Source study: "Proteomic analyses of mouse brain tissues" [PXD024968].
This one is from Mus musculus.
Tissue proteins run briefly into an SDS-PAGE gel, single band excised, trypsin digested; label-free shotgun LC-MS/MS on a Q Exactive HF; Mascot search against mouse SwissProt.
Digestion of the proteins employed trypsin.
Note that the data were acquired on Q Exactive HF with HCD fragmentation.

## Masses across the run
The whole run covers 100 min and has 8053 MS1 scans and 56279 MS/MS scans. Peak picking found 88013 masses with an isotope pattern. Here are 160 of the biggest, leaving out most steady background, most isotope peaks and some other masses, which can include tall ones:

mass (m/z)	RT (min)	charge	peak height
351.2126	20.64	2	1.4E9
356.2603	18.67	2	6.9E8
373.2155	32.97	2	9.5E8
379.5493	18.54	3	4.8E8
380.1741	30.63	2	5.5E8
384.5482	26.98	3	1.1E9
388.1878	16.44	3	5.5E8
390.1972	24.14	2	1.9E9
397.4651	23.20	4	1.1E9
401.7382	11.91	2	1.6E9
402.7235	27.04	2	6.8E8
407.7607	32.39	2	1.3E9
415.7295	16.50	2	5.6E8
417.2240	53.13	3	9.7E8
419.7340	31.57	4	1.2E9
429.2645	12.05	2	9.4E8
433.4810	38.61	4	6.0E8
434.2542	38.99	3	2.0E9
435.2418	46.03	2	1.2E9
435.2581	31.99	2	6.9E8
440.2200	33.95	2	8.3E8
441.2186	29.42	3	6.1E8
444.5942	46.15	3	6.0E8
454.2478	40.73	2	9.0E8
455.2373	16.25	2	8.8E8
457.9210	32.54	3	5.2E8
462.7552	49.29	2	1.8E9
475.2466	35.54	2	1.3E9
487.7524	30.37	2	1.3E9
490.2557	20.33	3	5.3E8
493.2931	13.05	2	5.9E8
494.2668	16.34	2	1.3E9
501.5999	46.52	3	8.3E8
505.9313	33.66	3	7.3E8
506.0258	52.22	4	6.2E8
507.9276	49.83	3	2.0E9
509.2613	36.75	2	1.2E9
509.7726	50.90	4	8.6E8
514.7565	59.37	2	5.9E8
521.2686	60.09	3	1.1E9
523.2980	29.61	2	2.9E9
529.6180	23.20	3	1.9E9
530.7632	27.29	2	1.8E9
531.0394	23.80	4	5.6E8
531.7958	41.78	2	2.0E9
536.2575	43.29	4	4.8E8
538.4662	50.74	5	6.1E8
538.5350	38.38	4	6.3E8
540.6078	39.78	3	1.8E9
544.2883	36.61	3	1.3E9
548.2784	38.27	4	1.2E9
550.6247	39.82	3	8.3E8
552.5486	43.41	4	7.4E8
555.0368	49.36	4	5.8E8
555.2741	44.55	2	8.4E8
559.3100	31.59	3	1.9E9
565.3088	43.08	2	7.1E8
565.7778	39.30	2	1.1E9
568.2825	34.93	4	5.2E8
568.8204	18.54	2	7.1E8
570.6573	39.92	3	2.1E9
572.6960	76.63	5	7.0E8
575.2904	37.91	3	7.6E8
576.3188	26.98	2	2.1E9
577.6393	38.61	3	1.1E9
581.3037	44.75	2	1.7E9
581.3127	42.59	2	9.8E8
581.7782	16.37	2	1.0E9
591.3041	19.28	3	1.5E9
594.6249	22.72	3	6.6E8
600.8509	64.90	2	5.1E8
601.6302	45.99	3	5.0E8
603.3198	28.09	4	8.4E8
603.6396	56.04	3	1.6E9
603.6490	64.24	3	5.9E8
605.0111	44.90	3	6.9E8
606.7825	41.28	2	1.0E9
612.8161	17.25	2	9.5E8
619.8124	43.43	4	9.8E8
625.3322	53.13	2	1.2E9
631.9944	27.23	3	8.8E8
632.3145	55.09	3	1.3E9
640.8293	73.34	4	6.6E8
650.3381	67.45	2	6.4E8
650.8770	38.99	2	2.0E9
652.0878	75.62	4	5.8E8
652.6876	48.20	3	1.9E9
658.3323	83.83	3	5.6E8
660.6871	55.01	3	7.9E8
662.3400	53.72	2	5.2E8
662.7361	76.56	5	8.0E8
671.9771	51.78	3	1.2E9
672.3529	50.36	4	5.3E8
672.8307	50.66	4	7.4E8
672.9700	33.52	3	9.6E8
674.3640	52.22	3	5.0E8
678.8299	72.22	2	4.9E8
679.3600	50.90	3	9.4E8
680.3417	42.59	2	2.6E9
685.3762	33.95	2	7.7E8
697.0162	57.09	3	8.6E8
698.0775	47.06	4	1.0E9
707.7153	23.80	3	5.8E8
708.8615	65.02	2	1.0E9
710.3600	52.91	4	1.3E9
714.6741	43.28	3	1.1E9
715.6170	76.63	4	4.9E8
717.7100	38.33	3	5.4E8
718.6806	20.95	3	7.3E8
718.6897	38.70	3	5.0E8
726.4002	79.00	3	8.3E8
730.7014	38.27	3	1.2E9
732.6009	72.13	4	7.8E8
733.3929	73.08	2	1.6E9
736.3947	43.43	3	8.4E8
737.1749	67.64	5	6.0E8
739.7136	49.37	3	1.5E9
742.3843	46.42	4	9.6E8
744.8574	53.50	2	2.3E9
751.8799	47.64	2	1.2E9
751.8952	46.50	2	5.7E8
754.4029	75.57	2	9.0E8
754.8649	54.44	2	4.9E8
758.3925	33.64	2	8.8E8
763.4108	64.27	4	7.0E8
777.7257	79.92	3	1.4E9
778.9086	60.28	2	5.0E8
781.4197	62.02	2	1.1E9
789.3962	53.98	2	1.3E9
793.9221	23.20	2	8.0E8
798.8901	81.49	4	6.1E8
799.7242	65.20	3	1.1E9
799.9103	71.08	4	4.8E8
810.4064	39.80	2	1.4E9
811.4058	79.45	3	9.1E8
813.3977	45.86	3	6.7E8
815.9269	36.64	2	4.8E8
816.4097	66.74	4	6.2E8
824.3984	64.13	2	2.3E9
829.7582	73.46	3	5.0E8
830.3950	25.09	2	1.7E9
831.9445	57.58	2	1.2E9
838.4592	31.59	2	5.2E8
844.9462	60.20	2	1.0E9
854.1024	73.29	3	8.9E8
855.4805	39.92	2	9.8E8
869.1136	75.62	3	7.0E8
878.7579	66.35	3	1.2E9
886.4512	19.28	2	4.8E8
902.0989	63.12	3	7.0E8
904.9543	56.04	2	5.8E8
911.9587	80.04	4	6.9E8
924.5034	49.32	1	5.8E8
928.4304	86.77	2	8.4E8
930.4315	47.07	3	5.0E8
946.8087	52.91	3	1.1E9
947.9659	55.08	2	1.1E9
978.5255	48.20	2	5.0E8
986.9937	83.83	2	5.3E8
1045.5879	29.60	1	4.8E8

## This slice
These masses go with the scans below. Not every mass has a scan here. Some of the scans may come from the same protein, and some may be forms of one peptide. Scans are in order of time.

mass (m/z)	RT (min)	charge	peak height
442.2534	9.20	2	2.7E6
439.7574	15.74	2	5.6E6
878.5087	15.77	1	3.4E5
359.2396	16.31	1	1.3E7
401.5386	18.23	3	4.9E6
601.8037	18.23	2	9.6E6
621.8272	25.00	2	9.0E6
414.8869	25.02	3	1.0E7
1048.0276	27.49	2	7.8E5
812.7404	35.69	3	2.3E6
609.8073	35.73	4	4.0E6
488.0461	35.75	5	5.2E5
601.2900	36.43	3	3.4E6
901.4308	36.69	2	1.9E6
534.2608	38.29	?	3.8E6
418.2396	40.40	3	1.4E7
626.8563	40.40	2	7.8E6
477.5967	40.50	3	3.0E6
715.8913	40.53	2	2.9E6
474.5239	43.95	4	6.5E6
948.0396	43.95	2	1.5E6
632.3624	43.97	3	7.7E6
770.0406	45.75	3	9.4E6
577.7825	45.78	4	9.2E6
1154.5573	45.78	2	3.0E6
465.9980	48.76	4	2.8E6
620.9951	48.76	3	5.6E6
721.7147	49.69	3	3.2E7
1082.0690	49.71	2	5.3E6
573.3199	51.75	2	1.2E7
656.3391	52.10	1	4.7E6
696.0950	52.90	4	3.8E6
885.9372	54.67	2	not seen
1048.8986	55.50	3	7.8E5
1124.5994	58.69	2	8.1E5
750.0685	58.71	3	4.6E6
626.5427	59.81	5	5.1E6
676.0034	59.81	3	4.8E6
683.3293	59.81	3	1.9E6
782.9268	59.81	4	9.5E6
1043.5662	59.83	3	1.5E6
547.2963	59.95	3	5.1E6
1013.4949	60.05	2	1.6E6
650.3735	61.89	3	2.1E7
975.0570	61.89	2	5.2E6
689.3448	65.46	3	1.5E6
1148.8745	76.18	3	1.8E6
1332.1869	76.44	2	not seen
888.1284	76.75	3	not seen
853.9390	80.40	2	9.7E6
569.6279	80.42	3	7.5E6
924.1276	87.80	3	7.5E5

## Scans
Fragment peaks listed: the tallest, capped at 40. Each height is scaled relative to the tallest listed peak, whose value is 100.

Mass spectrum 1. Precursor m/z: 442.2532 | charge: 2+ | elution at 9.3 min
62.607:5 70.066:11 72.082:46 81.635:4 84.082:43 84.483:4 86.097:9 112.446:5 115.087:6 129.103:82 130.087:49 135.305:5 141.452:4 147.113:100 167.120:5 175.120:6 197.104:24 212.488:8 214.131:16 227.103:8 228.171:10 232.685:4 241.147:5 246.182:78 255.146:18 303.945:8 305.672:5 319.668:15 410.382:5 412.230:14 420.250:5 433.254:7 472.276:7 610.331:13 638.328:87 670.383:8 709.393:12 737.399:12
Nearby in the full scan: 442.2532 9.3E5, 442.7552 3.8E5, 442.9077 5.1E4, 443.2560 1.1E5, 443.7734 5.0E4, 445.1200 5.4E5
Fragment ions:
y1 +K 147.11
y2 +V 246.18
y4 +PE 472.28
y6 +PT 670.38
b2 +GR 214.13
b4 +PT 412.23
b5²⁺ +P 255.15
b6 +E 638.33
b6²⁺ 319.67
b7 +V 737.40
y1-H2O 129.10
y1-NH3 130.09
y2-H2O 228.17
b2-NH3 197.10
a6 610.33
prec-H2O²⁺ 433.25
internal PE 227.10
immonium P 70.07
immonium V 72.08
immonium K-NH3 84.08
Assignment: GRPTPEVK 0.99
Protein: Titin (Ttn, A2ASS6)

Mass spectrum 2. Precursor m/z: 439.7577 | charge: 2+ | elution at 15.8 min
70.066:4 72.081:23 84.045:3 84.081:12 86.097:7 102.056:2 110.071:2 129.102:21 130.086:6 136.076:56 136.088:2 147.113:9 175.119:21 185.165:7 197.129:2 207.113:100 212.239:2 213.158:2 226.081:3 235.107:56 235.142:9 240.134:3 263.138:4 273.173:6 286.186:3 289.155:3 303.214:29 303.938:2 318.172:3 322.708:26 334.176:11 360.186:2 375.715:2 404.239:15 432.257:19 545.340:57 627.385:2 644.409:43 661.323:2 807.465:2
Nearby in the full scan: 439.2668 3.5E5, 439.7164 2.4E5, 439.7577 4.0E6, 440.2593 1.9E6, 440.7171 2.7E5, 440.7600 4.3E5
Fragment ions:
y1 +R 175.12
y2 +K 303.21
y3 +E 432.26
y4 +L 545.34
y4²⁺ 273.17
y5 +V 644.41
y5²⁺ 322.71
y6 +Y 807.47
y6²⁺ 404.24
b2 +AY 235.11
b3 +V 334.18
y2-NH3 286.19
y5-NH3 627.39
a2 207.11
internal VL-CO 185.17
internal VL 213.16
internal YV-CO 235.14
internal YV 263.14
immonium V 72.08
immonium E-H2O 84.05
immonium K-NH3 84.08
immonium L/I 86.10
immonium E 102.06
immonium Y 136.08
Assignment: AYVLEKR 0.99
Protein: Titin (Ttn, A2ASS6)

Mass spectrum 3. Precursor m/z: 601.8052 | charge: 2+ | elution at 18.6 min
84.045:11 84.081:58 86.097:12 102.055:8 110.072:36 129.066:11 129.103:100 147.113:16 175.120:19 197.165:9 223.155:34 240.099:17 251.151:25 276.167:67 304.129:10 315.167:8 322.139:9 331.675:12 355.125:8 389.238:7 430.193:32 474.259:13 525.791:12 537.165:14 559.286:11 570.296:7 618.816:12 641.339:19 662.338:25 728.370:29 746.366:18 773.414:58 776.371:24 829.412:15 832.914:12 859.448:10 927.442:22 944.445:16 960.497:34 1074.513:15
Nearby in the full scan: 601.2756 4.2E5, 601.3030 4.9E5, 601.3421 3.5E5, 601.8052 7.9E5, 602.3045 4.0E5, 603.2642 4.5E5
Fragment ions:
y1 +R 175.12
y2 +T 276.17
y7 773.41
y10 +GED 1074.51
b3 +KGE 315.17
b4 +D 430.19
b9 927.44
immonium E-H2O 84.05
immonium K-NH3 84.08
immonium L/I 86.10
immonium E 102.06
Assignment: KGEDPLATDTR 0.99
Protein: Titin (Ttn, A2ASS6)

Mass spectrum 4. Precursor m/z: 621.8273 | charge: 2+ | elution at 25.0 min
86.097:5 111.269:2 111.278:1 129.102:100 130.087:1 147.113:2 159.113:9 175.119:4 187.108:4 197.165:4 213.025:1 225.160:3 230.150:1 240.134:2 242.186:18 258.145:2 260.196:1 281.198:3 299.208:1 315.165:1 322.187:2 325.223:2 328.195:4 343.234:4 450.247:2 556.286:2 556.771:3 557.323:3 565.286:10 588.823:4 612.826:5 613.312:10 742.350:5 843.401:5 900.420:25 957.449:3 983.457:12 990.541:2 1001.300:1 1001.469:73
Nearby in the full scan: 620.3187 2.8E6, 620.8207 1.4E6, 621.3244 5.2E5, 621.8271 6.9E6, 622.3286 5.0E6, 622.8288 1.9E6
Fragment ions:
y1 +R 175.12
y2 +F 322.19
y3 +Q 450.25
y4 +Y 613.31
y5 +E 742.35
y6 +T 843.40
y7 +G 900.42
y8 +T 1001.47
y9²⁺ +K 565.29
b2 +LK 242.19
b3 +T 343.23
y8-H2O 983.46
y9-NH3²⁺ 556.77
b2-NH3 225.16
b3-H2O 325.22
prec-H2O²⁺ 612.83
internal KT 230.15
immonium L/I 86.10
Assignment: LKTGTEYQFR 0.99
Protein: Titin (Ttn, A2ASS6)

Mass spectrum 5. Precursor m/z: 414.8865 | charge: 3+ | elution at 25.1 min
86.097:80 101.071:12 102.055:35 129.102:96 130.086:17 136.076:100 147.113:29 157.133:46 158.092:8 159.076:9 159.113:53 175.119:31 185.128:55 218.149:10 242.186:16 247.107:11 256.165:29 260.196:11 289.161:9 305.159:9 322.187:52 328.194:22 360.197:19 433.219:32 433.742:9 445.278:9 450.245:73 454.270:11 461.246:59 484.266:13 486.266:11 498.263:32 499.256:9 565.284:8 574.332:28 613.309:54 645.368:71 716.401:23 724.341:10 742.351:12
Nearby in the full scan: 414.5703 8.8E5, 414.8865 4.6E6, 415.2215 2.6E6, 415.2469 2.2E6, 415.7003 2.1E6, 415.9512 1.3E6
Same neutral mass as scan 4, at another charge and at about the same time. Shared peaks include that scan's b2, y1, y2, y3, y4, y5 and y9²⁺.
Fragment ions:
y1 +R 175.12
y2 +F 322.19
y3 +Q 450.25
y4 +Y 613.31
y5 +E 742.35
y9²⁺ 565.28
b2 +LK 242.19
y1-NH3 158.09
y2-NH3 305.16
y3-NH3 433.22
y5-H2O 724.34
internal TG 159.08
immonium L/I 86.10
immonium Q 101.07
immonium E 102.06
immonium Y 136.08
Assignment: LKTGTEYQFR 0.99
Protein: Titin (Ttn, A2ASS6)

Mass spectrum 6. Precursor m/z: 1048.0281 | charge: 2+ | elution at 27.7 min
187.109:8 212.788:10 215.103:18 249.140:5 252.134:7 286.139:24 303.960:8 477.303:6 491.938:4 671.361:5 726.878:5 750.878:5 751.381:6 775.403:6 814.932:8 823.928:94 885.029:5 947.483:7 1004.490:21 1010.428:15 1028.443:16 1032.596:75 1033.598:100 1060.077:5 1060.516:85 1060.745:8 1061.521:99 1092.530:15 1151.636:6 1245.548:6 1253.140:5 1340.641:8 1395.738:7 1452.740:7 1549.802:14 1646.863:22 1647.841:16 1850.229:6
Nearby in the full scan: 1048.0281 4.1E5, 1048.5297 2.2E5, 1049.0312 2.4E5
Fragment ions:
y4 477.30
y13 1395.74
y14 +G 1452.74
y14²⁺ 726.88
y15 +P 1549.80
y15²⁺ 775.40
y16 +P 1646.86
y16²⁺ 823.93
b2 +DV 215.10
b3 +A 286.14
y16-H2O²⁺ 814.93
a2 187.11
internal PPG 252.13
Assignment: DVAYPPGPPSNAHVTDTTKK 0.90
Protein: Titin (Ttn, A2ASS6)

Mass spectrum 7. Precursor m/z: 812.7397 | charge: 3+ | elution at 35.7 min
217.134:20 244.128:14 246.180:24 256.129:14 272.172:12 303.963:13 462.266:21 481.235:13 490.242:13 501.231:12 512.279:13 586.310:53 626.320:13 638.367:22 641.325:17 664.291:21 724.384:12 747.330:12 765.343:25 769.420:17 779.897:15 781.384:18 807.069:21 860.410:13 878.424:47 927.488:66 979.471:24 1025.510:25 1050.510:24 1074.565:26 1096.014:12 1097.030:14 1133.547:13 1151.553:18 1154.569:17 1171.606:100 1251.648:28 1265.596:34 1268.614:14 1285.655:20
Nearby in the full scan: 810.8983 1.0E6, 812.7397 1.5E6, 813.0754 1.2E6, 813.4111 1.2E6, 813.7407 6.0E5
Fragment ions:
y2 +VK 246.18
y4 +EH 512.28
y5 +E 641.33
y6 +K 769.42
y8 +GT 927.49
y9 +F 1074.57
y10 +P 1171.61
y10²⁺ 586.31
y11 +N 1285.66
y14²⁺ +TAT 779.90
y20²⁺ 1097.03
y21²⁺ +D 1154.57
b2 +KD 244.13
b5 +AGE 501.23
b6 +Y 664.29
b7 +T 765.34
b8 +I 878.42
b9 +T 979.47
b9²⁺ 490.24
b10 +A 1050.51
b11 +T 1151.55
b12 +N 1265.60
b20²⁺ 1096.01
y11-NH3 1268.61
b7-H2O 747.33
b8-H2O 860.41
b9-H2O²⁺ 481.24
b11-H2O 1133.55
prec-NH3³⁺ 807.07
Assignment: KDAGEYTITATNPFGTKEEHVK 0.99
Protein: Titin (Ttn, A2ASS6)

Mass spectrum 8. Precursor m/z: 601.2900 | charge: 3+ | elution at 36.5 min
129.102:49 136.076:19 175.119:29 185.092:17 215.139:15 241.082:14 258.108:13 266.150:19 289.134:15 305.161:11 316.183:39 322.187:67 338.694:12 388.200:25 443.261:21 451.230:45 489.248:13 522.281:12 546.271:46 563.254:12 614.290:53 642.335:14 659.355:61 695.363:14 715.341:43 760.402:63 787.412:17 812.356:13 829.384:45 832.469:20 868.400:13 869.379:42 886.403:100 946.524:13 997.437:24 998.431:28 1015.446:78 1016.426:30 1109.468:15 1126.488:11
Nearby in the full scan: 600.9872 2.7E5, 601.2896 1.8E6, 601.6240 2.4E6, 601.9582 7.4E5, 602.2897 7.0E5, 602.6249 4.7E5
Fragment ions:
y1 +R 175.12
y2 +F 322.19
y3 +E 451.23
y4 +Y 614.29
y5 +T 715.34
y6 +N 829.38
y7 +G 886.40
y8 +E 1015.45
b2 +C[+57.0215]K 289.13
b3 +V 388.20
b4 +T 489.25
b5 +G 546.27
b6 +L 659.36
b7 +Q 787.41
y2-NH3 305.16
y6-NH3 812.36
y7-H2O 868.40
y7-NH3 869.38
y8-H2O 997.44
y8-NH3 998.43
y9-NH3 1126.49
y9-H2O²⁺ 563.25
b6-NH3 642.34
internal QE 258.11
immonium Y 136.08
Assignment: C[+57.0215]KVTGLQEGNTYEFR 0.99
Protein: Titin (Ttn, A2ASS6)

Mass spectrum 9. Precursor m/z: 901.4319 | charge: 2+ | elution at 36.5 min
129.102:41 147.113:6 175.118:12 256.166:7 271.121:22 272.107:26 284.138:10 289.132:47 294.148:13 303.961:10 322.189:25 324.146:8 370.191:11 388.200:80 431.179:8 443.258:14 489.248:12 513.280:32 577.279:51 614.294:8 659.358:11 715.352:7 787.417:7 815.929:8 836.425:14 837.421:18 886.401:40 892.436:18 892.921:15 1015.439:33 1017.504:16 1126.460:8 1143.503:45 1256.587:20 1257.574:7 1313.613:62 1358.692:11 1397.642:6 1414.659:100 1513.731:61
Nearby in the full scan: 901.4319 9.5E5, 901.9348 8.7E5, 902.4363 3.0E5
Same neutral mass as scan 8, at another charge and at about the same time. The peaks in common include scan 8's b4, b6, b7, y1, y2, y4, y7 and y8.
Fragment ions:
y1 +R 175.12
y2 +F 322.19
y4 +YE 614.29
y7 +GNT 886.40
y8 +E 1015.44
y9 +Q 1143.50
y10 +L 1256.59
y11 +G 1313.61
y12 +T 1414.66
y13 +V 1513.73
b2 +C[+57.0215]K 289.13
b3 +V 388.20
b4 +T 489.25
b6 +GL 659.36
b7 +Q 787.42
y12-NH3 1397.64
b2-H2O 271.12
b2-NH3 272.11
b3-H2O 370.19
prec-H2O²⁺ 892.44
prec-NH3²⁺ 892.92
Assignment: C[+57.0215]KVTGLQEGNTYEFR 0.99
Protein: Titin (Ttn, A2ASS6)

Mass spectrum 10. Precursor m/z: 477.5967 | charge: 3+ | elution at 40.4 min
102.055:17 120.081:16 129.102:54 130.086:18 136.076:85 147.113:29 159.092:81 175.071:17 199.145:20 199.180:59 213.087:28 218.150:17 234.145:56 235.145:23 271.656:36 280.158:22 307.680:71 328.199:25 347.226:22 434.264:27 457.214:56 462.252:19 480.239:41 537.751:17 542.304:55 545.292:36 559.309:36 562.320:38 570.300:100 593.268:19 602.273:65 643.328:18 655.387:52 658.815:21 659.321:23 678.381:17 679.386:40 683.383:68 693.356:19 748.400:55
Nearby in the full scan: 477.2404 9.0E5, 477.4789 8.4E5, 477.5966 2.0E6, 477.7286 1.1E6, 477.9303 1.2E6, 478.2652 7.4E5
Fragment ions:
y1 +K 147.11
y2 +S 234.15
y4 +TV 434.26
y5 +Q 562.32
y6 +W 748.40
b4 457.21
b5 +I 570.30
b6 +L 683.38
y1-H2O 129.10
y1-NH3 130.09
y5-NH3 545.29
a1 102.06
a5 542.30
a6 655.39
immonium W 159.09
Assignment: ERNGILWQTVSK 0.99
Protein: Titin (Ttn, A2ASS6)

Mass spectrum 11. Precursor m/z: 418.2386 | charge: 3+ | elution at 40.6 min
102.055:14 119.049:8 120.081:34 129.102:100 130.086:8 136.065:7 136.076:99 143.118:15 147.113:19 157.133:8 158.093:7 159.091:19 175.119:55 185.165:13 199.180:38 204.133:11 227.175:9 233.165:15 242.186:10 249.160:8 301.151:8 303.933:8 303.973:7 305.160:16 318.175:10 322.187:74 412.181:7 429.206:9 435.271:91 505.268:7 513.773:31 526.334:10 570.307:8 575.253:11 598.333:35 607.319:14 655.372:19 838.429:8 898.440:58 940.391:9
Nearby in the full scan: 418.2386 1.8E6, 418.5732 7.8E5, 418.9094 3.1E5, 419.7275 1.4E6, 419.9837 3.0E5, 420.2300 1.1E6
Fragment ions:
y1 +R 175.12
y2 +F 322.19
y3 +I 435.27
y4 +Y 598.33
y7 +GNE 898.44
y8²⁺ +K 513.77
y9²⁺ +L 570.31
b2 +LL 227.18
b5 +KGN 526.33
b6 +E 655.37
y1-NH3 158.09
y2-NH3 305.16
a2 199.18
internal LK 242.19
internal KGNE 429.21
immonium E 102.06
immonium F 120.08
immonium Y 136.08
Assignment: LLKGNEYIFR 0.99
Protein: Titin (Ttn, A2ASS6)

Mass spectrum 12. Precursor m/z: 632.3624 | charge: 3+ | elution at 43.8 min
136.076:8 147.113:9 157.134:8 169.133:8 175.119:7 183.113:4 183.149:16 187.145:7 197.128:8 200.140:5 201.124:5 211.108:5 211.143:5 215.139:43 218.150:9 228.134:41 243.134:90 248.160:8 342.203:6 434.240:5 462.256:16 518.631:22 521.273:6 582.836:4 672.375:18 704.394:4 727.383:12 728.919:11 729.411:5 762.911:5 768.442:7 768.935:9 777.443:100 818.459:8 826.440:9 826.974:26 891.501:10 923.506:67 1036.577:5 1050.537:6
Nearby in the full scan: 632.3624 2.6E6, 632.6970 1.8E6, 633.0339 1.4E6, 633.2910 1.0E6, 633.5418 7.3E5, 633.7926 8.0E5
Fragment ions:
y1 +K 147.11
y2 +T 248.16
y3 +W 434.24
y4 +S 521.27
y12²⁺ 672.38
y13²⁺ +I 728.92
y14²⁺ +P 777.44
y14³⁺ 518.63
y15²⁺ +V 826.97
y16²⁺ +E 891.50
b2 +IE 243.13
b3 +V 342.20
y14-H2O²⁺ 768.44
y14-NH3²⁺ 768.94
y15-NH3²⁺ 818.46
a2 215.14
internal VP-CO 169.13
internal IS-H2O 183.11
internal PI-CO 183.15
internal VP 197.13
internal IS 201.12
internal PI 211.14
Assignment: IEVPISGRPKPSISWTK 0.99
Protein: Titin (Ttn, A2ASS6)

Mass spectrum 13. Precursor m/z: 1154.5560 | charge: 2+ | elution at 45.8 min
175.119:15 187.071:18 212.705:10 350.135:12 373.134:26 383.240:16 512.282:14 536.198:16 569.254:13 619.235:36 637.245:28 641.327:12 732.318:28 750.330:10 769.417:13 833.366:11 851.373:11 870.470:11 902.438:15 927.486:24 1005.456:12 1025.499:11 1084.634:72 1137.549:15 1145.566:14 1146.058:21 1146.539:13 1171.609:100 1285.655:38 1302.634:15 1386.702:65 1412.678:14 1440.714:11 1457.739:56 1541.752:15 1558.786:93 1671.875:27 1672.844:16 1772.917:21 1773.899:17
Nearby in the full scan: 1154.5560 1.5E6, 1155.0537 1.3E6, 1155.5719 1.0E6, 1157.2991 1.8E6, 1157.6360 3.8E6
Compared with scan 7, the neutral mass is about 128.10 Da lighter. Recurring here: scan 7's y4, y5, y6, y8, y10 and y11. Moved by the same mass: that scan's b5 to 373.13 (b4 here), b6 to 536.20 (b5 here), b7 to 637.25 (b6 here), b8 to 750.33 (b7 here), b9 to 851.37 (b8 here).
Fragment ions:
y3 +HVK 383.24
y4 +E 512.28
y5 +E 641.33
y6 +K 769.42
y7 +T 870.47
y8 +G 927.49
y10 +PF 1171.61
y11 +N 1285.66
y12 +T 1386.70
y13 +A 1457.74
y14 +T 1558.79
y15 +I 1671.88
y16 +T 1772.92
b2 +DA 187.07
b4 +GE 373.13
b5 +Y 536.20
b6 +T 637.25
b7 +I 750.33
b8 +T 851.37
y13-NH3 1440.71
y14-NH3 1541.75
b6-H2O 619.24
b7-H2O 732.32
b8-H2O 833.37
b10-H2O 1005.46
internal GEY 350.14
Assignment: DAGEYTITATNPFGTKEEHVK 0.99
Protein: Titin (Ttn, A2ASS6)

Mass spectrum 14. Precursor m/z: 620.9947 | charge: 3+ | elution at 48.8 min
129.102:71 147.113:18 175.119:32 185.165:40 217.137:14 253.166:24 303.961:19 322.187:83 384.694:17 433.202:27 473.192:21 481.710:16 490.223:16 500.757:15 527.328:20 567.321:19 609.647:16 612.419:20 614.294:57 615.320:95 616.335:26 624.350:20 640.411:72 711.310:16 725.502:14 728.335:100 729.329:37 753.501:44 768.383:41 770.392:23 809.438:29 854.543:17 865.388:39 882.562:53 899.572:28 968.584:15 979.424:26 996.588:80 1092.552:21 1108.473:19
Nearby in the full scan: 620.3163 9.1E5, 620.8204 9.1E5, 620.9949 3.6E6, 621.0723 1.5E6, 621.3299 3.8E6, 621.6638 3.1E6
Fragment ions:
y1 +R 175.12
y2 +F 322.19
y4 +YE 614.29
y5 +N 728.34
y6 +H 865.39
y6²⁺ 433.20
y7 +N 979.42
y7²⁺ 490.22
y8 +E 1108.47
b5 527.33
b6 +L 640.41
b7 +L 753.50
b9 +EN 996.59
b10²⁺ +H 567.32
b11²⁺ +N 624.35
b13²⁺ +YE 770.39
y5-NH3 711.31
y7-NH3²⁺ 481.71
b2-NH3 253.17
a6 612.42
a7 725.50
a9 968.58
prec-NH3³⁺ 615.32
Assignment: LRVTGLLENHNYEFR 0.99
Protein: Titin (Ttn, A2ASS6)

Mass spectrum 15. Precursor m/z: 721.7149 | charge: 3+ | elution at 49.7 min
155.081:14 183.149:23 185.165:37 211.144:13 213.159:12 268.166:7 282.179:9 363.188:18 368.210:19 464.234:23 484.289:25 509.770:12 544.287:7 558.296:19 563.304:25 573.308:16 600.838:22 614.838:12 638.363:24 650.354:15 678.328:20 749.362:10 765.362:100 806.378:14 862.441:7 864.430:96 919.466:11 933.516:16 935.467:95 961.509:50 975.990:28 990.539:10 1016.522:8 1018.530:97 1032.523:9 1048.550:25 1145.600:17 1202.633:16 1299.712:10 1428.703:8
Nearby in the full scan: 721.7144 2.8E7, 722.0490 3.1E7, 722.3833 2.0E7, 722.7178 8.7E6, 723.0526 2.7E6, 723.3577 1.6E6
Fragment ions:
y3 +SEK 363.19
y4 +T 464.23
y5 +V 563.30
y6 +D 678.33
y7 +S 765.36
y8 +V 864.43
y9 +A 935.47
y10 +L 1048.55
y11 +P 1145.60
y11²⁺ 573.31
y12 +G 1202.63
y19²⁺ 975.99
y20²⁺ +L 1032.52
b2 +VL 213.16
b4 +DR 484.29
b6 +PG 638.36
b7²⁺ +P 368.21
b9 +PE 961.51
b10 +G 1018.53
b10²⁺ 509.77
b11²⁺ +P 558.30
b12²⁺ +L 614.84
b13 +A 1299.71
b13²⁺ 650.35
a2 185.17
a9 933.52
a10 990.54
internal PG 155.08
internal PL-CO 183.15
internal PL 211.14
internal GPL 268.17
internal PLA 282.18
Assignment: VLDRPGPPEGPLAVSDVTSEK 0.99
Protein: Titin (Ttn, A2ASS6)

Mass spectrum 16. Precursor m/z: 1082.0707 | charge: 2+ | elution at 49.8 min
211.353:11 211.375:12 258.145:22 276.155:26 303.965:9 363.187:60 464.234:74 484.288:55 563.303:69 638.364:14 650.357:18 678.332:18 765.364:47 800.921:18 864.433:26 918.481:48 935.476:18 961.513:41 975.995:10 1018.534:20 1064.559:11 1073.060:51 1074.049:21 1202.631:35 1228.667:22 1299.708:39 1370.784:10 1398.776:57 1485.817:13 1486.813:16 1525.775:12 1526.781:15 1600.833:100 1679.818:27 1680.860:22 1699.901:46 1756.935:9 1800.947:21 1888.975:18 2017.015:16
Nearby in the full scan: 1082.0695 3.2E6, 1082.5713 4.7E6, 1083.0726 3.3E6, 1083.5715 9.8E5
Same neutral mass as scan 15, in a different charge state and at about the same time. Shared peaks include scan 15's y4, y5, y6, y7, y8, y9, y12 and y19²⁺.
Fragment ions:
y2 +EK 276.16
y3 +S 363.19
y4 +T 464.23
y5 +V 563.30
y6 +D 678.33
y7 +S 765.36
y8 +V 864.43
y9 +A 935.48
y12 +GPL 1202.63
y15 +PPE 1525.78
y18²⁺ +RPG 918.48
y19²⁺ +D 976.00
b4 484.29
b6 +PG 638.36
b9 +PPE 961.51
b10 +G 1018.53
b12 +PL 1228.67
b13 +A 1299.71
b13²⁺ 650.36
b14 +V 1398.78
b15 +S 1485.82
b16 +D 1600.83
b16²⁺ 800.92
b17 +V 1699.90
b18 +T 1800.95
b20 +SE 2017.02
y2-H2O 258.15
a14 1370.78
prec-H2O²⁺ 1073.06
b15+i 1486.81
y15+i 1526.78
Assignment: VLDRPGPPEGPLAVSDVTSEK 0.99
Protein: Titin (Ttn, A2ASS6)

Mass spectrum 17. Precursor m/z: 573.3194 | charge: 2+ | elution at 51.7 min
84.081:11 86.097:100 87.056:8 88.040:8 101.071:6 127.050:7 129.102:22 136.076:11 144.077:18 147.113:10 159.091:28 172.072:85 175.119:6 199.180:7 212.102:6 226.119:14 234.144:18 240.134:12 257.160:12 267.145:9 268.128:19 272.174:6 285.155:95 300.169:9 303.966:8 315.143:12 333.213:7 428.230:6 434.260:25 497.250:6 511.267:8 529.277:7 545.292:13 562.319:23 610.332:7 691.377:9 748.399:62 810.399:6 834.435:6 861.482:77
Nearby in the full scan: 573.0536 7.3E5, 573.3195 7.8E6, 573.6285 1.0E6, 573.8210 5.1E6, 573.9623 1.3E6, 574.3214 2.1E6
Relative to scan 10, this peptide measures about 285.14 Da lighter. Shared peaks include that scan's y1, y2, y4, y5 and y6. Moved by the same mass: that scan's b4 to 172.07 (b2 here), b5 to 285.16 (b3 here).
Fragment ions:
y1 +K 147.11
y2 +S 234.14
y3 +V 333.21
y4 +T 434.26
y5 +Q 562.32
y6 +W 748.40
y7 +L 861.48
b2 +NG 172.07
b3 +I 285.16
y1-H2O 129.10
y5-NH3 545.29
b3-H2O 267.15
b3-NH3 268.13
a1 87.06
a2 144.08
a3 257.16
internal LW-CO 272.17
internal LW 300.17
internal WQ 315.14
internal LWQ 428.23
internal LWQT 529.28
immonium K-NH3 84.08
immonium L/I 86.10
immonium Q 101.07
immonium W 159.09
Assignment: NGILWQTVSK 0.99
Protein: Titin (Ttn, A2ASS6)

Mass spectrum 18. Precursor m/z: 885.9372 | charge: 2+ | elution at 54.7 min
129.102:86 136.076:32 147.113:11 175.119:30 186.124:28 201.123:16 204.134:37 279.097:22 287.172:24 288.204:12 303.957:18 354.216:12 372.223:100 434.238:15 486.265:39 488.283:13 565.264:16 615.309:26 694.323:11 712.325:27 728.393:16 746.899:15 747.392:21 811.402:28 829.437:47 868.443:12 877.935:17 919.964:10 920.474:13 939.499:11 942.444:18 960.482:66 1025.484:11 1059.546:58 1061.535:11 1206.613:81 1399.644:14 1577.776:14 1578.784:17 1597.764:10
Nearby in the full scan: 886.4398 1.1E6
Fragment ions:
y1 +K 147.11
y2 +G 204.13
y4 +PA 372.22
y5 +N 486.27
y6 +E 615.31
y7 +I 728.39
y8 +T 829.44
y9 +M 960.48
y10 +V 1059.55
y11 +F 1206.61
y14²⁺ +TGK 746.90
b2 +YD 279.10
b5 +TGK 565.26
b6 +F 712.33
b7 +V 811.40
b8 +M 942.44
b12 1399.64
y1-H2O 129.10
y2-H2O 186.12
y4-H2O 354.22
b6-H2O 694.32
b9-H2O 1025.48
internal TGK 287.17
internal TGKF 434.24
immonium Y 136.08
Assignment: YDTGKFVMTIENPAGK 0.99
Protein: Titin (Ttn, A2ASS6)

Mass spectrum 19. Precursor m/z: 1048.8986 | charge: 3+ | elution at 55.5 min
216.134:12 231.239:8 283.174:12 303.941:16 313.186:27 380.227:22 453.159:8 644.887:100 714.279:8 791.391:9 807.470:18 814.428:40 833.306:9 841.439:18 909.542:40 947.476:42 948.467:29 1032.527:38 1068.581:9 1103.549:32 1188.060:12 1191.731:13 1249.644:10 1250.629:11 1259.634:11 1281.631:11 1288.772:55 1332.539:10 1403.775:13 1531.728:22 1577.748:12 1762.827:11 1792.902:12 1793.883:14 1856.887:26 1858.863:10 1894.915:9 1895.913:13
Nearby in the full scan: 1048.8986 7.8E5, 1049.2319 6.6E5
Fragment ions:
y8 909.54
y11 +PGK 1191.73
y12 +P 1288.77
y12²⁺ 644.89
y15²⁺ +PID 807.47
b2 +SK 216.13
b3 +P 313.19
b8 841.44
b14 1531.73
b17 +PID 1856.89
b17-CH4SO 1792.90
internal PGK 283.17
internal PPGK 380.23
Assignment: SKPSKPSEPM[+15.9949]FALDPIDPPGKPVPLNITR 0.90
Protein: Titin (Ttn, A2ASS6)

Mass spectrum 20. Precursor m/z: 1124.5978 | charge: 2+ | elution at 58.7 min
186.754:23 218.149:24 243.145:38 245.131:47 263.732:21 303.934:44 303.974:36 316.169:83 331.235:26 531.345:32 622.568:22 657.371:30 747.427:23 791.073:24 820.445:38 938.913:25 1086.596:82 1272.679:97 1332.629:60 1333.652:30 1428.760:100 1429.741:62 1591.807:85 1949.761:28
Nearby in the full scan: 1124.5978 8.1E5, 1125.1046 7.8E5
Fragment ions:
y2 +AK 218.15
y3 +I 331.24
y5 +SL 531.35
y7 +SE 747.43
y10 +PLE 1086.60
y12 +GE 1272.68
y14 +GV 1428.76
y15 +Y 1591.81
b2 +IM 245.13
b3 +A 316.17
b6 +VNK 657.37
b7 +Y 820.45
internal NK 243.15
Assignment: IMAVNKYGVGEPLESESLIAK 0.99
Protein: Titin (Ttn, A2ASS6)

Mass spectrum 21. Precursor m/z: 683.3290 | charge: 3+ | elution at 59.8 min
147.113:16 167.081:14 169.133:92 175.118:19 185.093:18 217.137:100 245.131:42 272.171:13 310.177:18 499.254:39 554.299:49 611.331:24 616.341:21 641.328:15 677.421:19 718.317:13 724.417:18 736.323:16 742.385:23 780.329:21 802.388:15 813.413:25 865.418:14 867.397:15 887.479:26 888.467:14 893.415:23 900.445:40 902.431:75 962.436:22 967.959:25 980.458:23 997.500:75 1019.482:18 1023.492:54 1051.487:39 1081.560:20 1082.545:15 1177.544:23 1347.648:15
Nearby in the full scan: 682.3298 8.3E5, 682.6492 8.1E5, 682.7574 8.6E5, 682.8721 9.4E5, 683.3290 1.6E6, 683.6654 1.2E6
Fragment ions: -
Assignment: not identified

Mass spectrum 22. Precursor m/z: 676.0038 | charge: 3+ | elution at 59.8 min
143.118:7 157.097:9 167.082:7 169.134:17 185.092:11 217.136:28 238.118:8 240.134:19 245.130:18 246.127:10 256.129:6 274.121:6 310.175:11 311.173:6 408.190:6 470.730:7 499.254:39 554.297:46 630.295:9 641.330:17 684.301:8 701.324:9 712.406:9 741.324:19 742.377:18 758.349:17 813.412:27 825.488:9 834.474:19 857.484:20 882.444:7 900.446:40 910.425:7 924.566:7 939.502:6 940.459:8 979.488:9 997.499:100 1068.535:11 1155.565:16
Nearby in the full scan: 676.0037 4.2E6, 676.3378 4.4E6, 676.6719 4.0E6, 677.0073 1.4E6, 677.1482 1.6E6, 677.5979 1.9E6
Fragment ions:
y2 +YK 310.18
y4 +PF 554.30
y5 +S 641.33
y6 +T 742.38
y7 +A 813.41
y8 +S 900.45
y9 +P 997.50
y9²⁺ 499.25
y10 +A 1068.54
y11 +S 1155.57
b2 +IM 245.13
b6 630.30
b7 +A 701.32
b8 +G 758.35
y8-H2O 882.44
y9-H2O 979.49
b7-NH3 684.30
b8-NH3 741.32
b10-H2O 940.46
a2 217.14
internal PS-CO 157.10
internal PS-H2O 167.08
internal PS 185.09
internal SAP-H2O 238.12
internal SAP 256.13
internal PFY 408.19
Assignment: IMAENAAGISAPSATSPFYK 0.99
Protein: Titin (Ttn, A2ASS6)

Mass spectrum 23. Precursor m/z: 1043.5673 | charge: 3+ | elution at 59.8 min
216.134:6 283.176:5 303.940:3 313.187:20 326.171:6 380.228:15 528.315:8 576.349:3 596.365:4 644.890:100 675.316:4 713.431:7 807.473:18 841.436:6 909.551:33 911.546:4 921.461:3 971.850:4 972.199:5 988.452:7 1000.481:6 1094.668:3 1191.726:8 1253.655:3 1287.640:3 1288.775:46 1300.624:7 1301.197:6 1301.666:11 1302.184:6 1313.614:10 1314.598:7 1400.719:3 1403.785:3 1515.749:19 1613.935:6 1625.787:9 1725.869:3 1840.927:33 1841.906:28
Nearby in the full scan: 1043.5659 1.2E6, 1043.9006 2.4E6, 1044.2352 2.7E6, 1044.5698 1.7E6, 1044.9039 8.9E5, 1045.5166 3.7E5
Relative to scan 19, the neutral mass is about 15.99 Da lighter. Shared peaks include that scan's b2, b3, b8, y8, y11, y12, y12²⁺ and y15²⁺. Shifted by that mass: scan 19's b14 to 1515.75, b17 to 1840.93.
Fragment ions:
y6 713.43
y8 +PV 909.55
y10 +GK 1094.67
y11 +P 1191.73
y11²⁺ 596.37
y12 +P 1288.78
y12²⁺ 644.89
y15 +PID 1613.94
y15²⁺ 807.47
y24²⁺ 1301.20
y27³⁺ +PSK 971.85
b2 +SK 216.13
b3 +P 313.19
b5 +SK 528.32
b8 +PSE 841.44
b12 1287.64
b13 +L 1400.72
b14 +D 1515.75
b17 +PID 1840.93
b9-NH3 921.46
internal PGK 283.18
internal LDP 326.17
internal PPGK 380.23
internal PPGKPV 576.35
internal PMFALD 675.32
Assignment: SKPSKPSEPMFALDPIDPPGKPVPLNITR 0.90
Protein: Titin (Ttn, A2ASS6)

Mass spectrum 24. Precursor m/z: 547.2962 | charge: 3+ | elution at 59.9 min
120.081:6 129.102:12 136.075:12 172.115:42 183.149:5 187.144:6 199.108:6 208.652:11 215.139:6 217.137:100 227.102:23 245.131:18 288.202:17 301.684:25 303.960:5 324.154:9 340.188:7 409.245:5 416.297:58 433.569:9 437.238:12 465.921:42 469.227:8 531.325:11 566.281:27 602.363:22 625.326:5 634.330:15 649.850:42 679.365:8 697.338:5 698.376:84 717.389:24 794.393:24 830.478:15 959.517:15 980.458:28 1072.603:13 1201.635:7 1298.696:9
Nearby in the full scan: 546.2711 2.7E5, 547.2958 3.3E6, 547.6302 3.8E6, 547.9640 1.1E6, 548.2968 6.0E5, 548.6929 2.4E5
Fragment ions:
y3 +LRK 416.30
y3²⁺ 208.65
y4 +D 531.33
y5 +A 602.36
y5²⁺ 301.68
y6 +D 717.39
y7 +L 830.48
y8 +E 959.52
y9 +I 1072.60
y10 +E 1201.64
y11 +P 1298.70
y11²⁺ 649.85
y11³⁺ 433.57
y12²⁺ +P 698.38
y12³⁺ 465.92
b2 +ML 245.13
y1-H2O 129.10
a2 217.14
internal PE-CO 199.11
internal PE 227.10
internal PPE 324.15
internal PEI 340.19
internal LPPE 437.24
internal PEIE 469.23
internal PPEIE 566.28
internal PPEIEL 679.37
internal PEIELD 697.34
Assignment: MLPPEIELDADLRK 0.99
Protein: Titin (Ttn, A2ASS6)

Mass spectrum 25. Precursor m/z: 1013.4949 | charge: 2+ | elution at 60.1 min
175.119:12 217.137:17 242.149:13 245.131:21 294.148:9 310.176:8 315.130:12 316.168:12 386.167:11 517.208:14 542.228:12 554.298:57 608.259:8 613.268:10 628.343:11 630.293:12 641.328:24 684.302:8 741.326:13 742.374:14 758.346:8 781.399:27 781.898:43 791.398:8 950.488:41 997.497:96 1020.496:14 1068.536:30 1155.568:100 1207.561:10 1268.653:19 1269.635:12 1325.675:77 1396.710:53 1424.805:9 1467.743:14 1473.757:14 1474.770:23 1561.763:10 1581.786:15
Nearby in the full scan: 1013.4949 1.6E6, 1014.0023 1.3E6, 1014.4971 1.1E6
The same neutral mass as scan 22, in a different charge state and at about the same time. The peaks in common include that scan's b8, y2, y4, y5, y6, y9, y10 and y11.
Fragment ions:
y2 +YK 310.18
y4 +PF 554.30
y5 +S 641.33
y6 +T 742.37
y9 +PSA 997.50
y10 +A 1068.54
y11 +S 1155.57
y12 +I 1268.65
y13 +G 1325.68
y14 +A 1396.71
y15 +A 1467.74
y16 +N 1581.79
y16²⁺ 791.40
b2 +IM 245.13
b3 +A 316.17
b6 +ENA 630.29
b8 +AG 758.35
b5-NH3 542.23
b6-NH3 613.27
b7-NH3 684.30
b8-NH3 741.33
a2 217.14
internal AGI 242.15
internal AEN 315.13
internal AENA 386.17
Assignment: IMAENAAGISAPSATSPFYK 0.90
Protein: Titin (Ttn, A2ASS6)

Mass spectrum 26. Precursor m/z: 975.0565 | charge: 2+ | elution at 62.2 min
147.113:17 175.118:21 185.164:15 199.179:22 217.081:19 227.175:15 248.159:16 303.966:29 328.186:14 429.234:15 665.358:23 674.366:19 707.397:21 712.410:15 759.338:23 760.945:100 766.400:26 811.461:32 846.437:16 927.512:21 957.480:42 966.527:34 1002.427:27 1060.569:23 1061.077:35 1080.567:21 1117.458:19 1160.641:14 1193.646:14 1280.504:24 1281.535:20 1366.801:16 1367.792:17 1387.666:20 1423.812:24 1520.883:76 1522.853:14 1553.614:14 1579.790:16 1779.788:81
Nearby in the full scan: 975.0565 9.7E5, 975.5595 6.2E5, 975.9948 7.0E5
Fragment ions:
y1 +K 147.11
y2 +T 248.16
y6 674.37
y12 1366.80
y13 +G 1423.81
y13²⁺ 712.41
y14 +P 1520.88
y14²⁺ 760.95
y15²⁺ +T 811.46
b3 +VLD 328.19
b4 +T 429.23
a2 185.16
prec-NH3²⁺ 966.53
Assignment: VLDTPGPVLNLRPTDITK 0.90
Protein: Titin (Ttn, A2ASS6)

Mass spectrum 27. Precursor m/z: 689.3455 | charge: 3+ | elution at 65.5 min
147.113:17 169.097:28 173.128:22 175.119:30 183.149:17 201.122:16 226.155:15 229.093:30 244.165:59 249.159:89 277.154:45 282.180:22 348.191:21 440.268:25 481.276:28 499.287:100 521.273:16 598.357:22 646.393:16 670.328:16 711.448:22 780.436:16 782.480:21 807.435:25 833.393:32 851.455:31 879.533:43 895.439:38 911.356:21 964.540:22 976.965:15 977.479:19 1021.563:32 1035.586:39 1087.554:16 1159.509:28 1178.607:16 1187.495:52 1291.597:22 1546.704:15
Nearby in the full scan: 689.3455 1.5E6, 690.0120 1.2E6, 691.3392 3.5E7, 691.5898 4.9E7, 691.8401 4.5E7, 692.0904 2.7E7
Fragment ions:
y1 +K 147.11
y2 +P 244.17
y5 +PGT 499.29
y6 +V 598.36
y7 +L 711.45
y8 +A 782.48
y9 +P 879.53
y9²⁺ 440.27
y11 +GE[+21.9819] 1087.55
y18²⁺ 895.44
y19²⁺ +Y 976.97
b2 +IY 277.15
b3 +A 348.19
b11 1187.50
y2-H2O 226.16
y5-H2O 481.28
a2 249.16
a11 1159.51
internal PA 169.10
internal PAL 282.18
Assignment: IYAMNSEGLGEPALVPGTPK and a sodium ion in place of a proton (+21.982 Da), position not fixed by the fragments 0.90
Protein: Titin (Ttn, A2ASS6)

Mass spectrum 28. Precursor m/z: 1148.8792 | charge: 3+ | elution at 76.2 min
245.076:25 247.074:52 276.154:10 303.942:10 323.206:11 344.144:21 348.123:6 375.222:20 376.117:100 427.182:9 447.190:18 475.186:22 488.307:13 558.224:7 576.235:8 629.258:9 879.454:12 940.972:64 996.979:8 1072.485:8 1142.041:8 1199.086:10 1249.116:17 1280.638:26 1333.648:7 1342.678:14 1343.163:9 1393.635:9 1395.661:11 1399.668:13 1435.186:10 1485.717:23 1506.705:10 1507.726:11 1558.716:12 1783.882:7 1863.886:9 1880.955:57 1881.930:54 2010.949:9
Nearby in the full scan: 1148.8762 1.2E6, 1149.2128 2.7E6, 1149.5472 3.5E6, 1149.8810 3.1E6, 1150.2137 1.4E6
Fragment ions:
y2 +EK 276.15
y3 +V 375.22
y4 +I 488.31
y7 +NNY 879.45
y12 1280.64
y13 +D 1395.66
y14 +Y 1558.72
y16 +PK 1783.88
y17 +P 1880.96
y17²⁺ 940.97
y20²⁺ +SWE 1142.04
y22²⁺ +TL 1249.12
y25²⁺ +DSV 1399.67
y26²⁺ +A 1435.19
y27²⁺ +T 1485.72
b2 +MD 247.07
b3 +E 376.12
b4 +V 475.19
b5 +T 576.24
y17-NH3 1863.89
y18-NH3²⁺ 996.98
y24-NH3²⁺ 1333.65
b5-H2O 558.22
b6-H2O 629.26
a3 348.12
a4 447.19
internal DE 245.08
internal PPK 323.21
internal DEV 344.14
Assignment: MDEVTADSVTLSWEPPKYDGGSSINNYIVEK 0.99
Protein: Titin (Ttn, A2ASS6)

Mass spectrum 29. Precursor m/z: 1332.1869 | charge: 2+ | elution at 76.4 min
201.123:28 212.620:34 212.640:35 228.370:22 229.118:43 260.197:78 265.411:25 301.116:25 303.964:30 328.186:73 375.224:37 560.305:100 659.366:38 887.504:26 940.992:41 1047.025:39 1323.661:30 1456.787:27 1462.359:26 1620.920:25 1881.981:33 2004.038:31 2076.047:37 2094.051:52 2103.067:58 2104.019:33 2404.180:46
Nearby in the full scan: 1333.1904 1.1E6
Fragment ions:
y2 +LK 260.20
y3 +D 375.22
y5 +GQ 560.31
y6 +V 659.37
y17 1881.98
y19 +PD 2094.05
b2 +DL 229.12
b3 +V 328.19
b19 2104.02
b22 +GQD 2404.18
y19-H2O 2076.05
a2 201.12
prec-NH3²⁺ 1323.66
internal GQD 301.12
Assignment: DLVIEPDVRPAFSSYSVQ[+0.9840]VGQDLK 0.45; else DLVIEPDVRPAFSSYSVQVGQDLK via the M+1 peak 0.35
The extra dalton could be deamidation or an isotope peak.
Protein: Titin (Ttn, A2ASS6)

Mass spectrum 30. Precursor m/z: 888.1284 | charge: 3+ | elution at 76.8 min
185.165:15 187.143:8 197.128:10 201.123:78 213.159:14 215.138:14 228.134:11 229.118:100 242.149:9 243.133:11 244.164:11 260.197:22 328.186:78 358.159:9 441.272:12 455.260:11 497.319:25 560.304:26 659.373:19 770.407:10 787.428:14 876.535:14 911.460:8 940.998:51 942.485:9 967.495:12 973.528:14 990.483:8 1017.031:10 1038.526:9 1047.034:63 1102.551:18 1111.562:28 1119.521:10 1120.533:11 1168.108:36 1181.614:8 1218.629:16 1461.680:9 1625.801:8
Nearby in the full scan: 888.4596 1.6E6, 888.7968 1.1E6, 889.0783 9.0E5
Fragment ions:
y2 +LK 260.20
y5 +GQD 560.30
y6 +V 659.37
y7 +Q 787.43
y9 +SV 973.53
y15 1625.80
y17²⁺ +VR 941.00
y19²⁺ +PD 1047.03
y20²⁺ +E 1111.56
y21²⁺ +I 1168.11
b2 +DL 229.12
b3 +V 328.19
b4 +I 441.27
y7-NH3 770.41
y19-NH3²⁺ 1038.53
y20-H2O²⁺ 1102.55
a2 201.12
internal LV-CO 185.17
internal LV 213.16
internal IE-CO 215.14
internal VQ 228.13
internal IE 243.13
Assignment: DLVIEPDVRPAFSSYSVQVGQDLK 0.90
Protein: Titin (Ttn, A2ASS6)

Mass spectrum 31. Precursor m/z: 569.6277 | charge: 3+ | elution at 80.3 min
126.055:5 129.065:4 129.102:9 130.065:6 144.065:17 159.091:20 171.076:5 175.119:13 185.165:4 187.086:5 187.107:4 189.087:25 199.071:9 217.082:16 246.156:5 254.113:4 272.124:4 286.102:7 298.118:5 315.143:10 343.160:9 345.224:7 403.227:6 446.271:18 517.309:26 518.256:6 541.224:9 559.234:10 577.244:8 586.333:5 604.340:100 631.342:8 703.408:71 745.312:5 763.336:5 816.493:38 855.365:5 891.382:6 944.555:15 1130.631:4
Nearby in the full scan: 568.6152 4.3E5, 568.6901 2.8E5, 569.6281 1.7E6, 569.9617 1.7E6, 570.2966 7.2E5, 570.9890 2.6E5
Fragment ions:
y1 +R 175.12
y2 +A 246.16
y3 +V 345.22
y4 +T 446.27
y5 +A 517.31
y6 +S 604.34
y7 +V 703.41
y8 +I 816.49
y9 +Q 944.56
y10 +W 1130.63
b2 +DT 217.08
b6 577.24
b8 +WQ 891.38
y6-H2O 586.33
b2-H2O 199.07
b3-H2O 286.10
b6-H2O 559.23
b7-H2O 745.31
a2 189.09
internal VS 187.11
internal WQ 315.14
immonium W 159.09
Assignment: DTSTTAWQIVSATVAR 0.99
Protein: Titin (Ttn, A2ASS6)

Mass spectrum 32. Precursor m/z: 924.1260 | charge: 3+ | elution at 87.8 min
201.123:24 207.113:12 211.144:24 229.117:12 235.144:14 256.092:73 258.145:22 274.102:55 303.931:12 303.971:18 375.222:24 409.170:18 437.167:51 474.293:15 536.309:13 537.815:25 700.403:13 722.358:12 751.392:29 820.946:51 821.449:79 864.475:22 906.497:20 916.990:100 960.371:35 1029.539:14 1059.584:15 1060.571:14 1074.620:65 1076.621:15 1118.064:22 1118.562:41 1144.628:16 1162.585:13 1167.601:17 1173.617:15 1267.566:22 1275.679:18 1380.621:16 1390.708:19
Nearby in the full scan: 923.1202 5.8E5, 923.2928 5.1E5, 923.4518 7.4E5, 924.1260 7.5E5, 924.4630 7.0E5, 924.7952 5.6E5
Fragment ions:
y3 +VEK 375.22
y4 +V 474.29
y6 +NY 751.39
y7 +I 864.48
y9 +PI 1074.62
y9²⁺ 537.82
y12 +GGS 1275.68
y13 +D 1390.71
y20²⁺ 1118.06
y21²⁺ +V 1167.60
b3 +DSA 274.10
b4 +Y 437.17
b8 960.37
b11 +PPI 1267.57
b12 +I 1380.62
y2-H2O 258.15
y10-NH3 1144.63
b3-H2O 256.09
a4 409.17
internal VT 201.12
internal PI 211.14
internal ID 229.12
internal PPIID 536.31
internal PIINYV 700.40
y20²⁺+i 1118.56
Assignment: DSAYVTWDPPIIDGGSPIINYVVEK plus a sodium ion in place of a proton (+21.982 Da), site not determined 0.90
Protein: Titin (Ttn, A2ASS6)

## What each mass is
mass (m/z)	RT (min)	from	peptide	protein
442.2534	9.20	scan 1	GRPTPEVK	Ttn
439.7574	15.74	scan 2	AYVLEKR	Ttn
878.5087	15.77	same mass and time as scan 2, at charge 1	AYVLEKR	Ttn
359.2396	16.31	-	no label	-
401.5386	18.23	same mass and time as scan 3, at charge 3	KGEDPLATDTR	Ttn
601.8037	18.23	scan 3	KGEDPLATDTR	Ttn
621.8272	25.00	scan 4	LKTGTEYQFR	Ttn
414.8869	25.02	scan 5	LKTGTEYQFR	Ttn
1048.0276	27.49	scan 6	DVAYPPGPPSNAHVTDTTKK	Ttn
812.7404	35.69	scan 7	KDAGEYTITATNPFGTKEEHVK	Ttn
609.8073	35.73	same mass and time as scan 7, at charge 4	KDAGEYTITATNPFGTKEEHVK	Ttn
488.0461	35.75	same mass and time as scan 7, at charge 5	KDAGEYTITATNPFGTKEEHVK	Ttn
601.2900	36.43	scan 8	C[+57.0215]KVTGLQEGNTYEFR	Ttn
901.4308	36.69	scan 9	C[+57.0215]KVTGLQEGNTYEFR	Ttn
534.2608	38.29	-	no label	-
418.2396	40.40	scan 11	LLKGNEYIFR	Ttn
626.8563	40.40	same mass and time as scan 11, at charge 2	LLKGNEYIFR	Ttn
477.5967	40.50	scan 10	ERNGILWQTVSK	Ttn
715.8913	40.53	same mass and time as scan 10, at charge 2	ERNGILWQTVSK	Ttn
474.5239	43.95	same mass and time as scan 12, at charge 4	IEVPISGRPKPSISWTK	Ttn
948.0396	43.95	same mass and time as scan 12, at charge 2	IEVPISGRPKPSISWTK	Ttn
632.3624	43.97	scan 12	IEVPISGRPKPSISWTK	Ttn
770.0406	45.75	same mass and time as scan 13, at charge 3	DAGEYTITATNPFGTKEEHVK	Ttn
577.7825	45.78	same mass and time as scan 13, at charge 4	DAGEYTITATNPFGTKEEHVK	Ttn
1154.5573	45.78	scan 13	DAGEYTITATNPFGTKEEHVK	Ttn
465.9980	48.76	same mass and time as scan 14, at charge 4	LRVTGLLENHNYEFR	Ttn
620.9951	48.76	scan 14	LRVTGLLENHNYEFR	Ttn
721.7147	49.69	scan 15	VLDRPGPPEGPLAVSDVTSEK	Ttn
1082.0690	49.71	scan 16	VLDRPGPPEGPLAVSDVTSEK	Ttn
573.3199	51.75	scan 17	NGILWQTVSK	Ttn
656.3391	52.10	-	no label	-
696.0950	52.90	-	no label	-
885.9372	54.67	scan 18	YDTGKFVMTIENPAGK	Ttn
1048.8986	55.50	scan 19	SKPSKPSEPM[+15.9949]FALDPIDPPGKPVPLNITR	Ttn
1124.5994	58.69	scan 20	IMAVNKYGVGEPLESESLIAK	Ttn
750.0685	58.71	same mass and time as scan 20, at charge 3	IMAVNKYGVGEPLESESLIAK	Ttn
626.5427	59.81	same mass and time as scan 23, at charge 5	SKPSKPSEPMFALDPIDPPGKPVPLNITR	Ttn
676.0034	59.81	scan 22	IMAENAAGISAPSATSPFYK	Ttn
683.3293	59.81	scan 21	no label	-
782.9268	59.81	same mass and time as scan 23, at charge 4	SKPSKPSEPMFALDPIDPPGKPVPLNITR	Ttn
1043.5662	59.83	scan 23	SKPSKPSEPMFALDPIDPPGKPVPLNITR	Ttn
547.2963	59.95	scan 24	MLPPEIELDADLRK	Ttn
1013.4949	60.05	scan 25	IMAENAAGISAPSATSPFYK	Ttn
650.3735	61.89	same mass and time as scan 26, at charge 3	VLDTPGPVLNLRPTDITK	Ttn
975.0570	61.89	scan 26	VLDTPGPVLNLRPTDITK	Ttn
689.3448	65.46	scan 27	IYAMNSEGLGEPALVPGTPK with a sodium ion in place of a proton (+21.982 Da); the site is not settled	Ttn
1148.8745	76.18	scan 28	MDEVTADSVTLSWEPPKYDGGSSINNYIVEK	Ttn
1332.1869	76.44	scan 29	DLVIEPDVRPAFSSYSVQ[+0.9840]VGQDLK (uncertain)	Ttn
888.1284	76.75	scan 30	DLVIEPDVRPAFSSYSVQVGQDLK	Ttn
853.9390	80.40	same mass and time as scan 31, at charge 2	DTSTTAWQIVSATVAR	Ttn
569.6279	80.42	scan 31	DTSTTAWQIVSATVAR	Ttn
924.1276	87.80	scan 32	DSAYVTWDPPIIDGGSPIINYVVEK + a sodium ion in place of a proton (+21.982 Da) (site open)	Ttn

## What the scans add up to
- Scans 1, 2, 3, 4, 5, 6, 7, 8, 9, 10, 11, 12, 13, 14, 15, 16, 17, 18, 19, 20, 22, 23, 24, 25, 26, 27, 28, 29, 30, 31 and 32: 25 peptides of Titin (Ttn, A2ASS6). These scans cover residues 21590-21614, 21807-21817, 22234-22255, 22295-22301, 22420-22434, 22457-22476, 22629-22644, 22653-22670, 23088-23099, 23131-23159, 23340-23360, 23408-23417, 23518-23537, 23620-23639, 23644-23657, 24039-24069, 24071-24086, 24500-24520, 24585-24599, 24757-24764, 25014-25054 and 25176-25185 of its 35213 residues.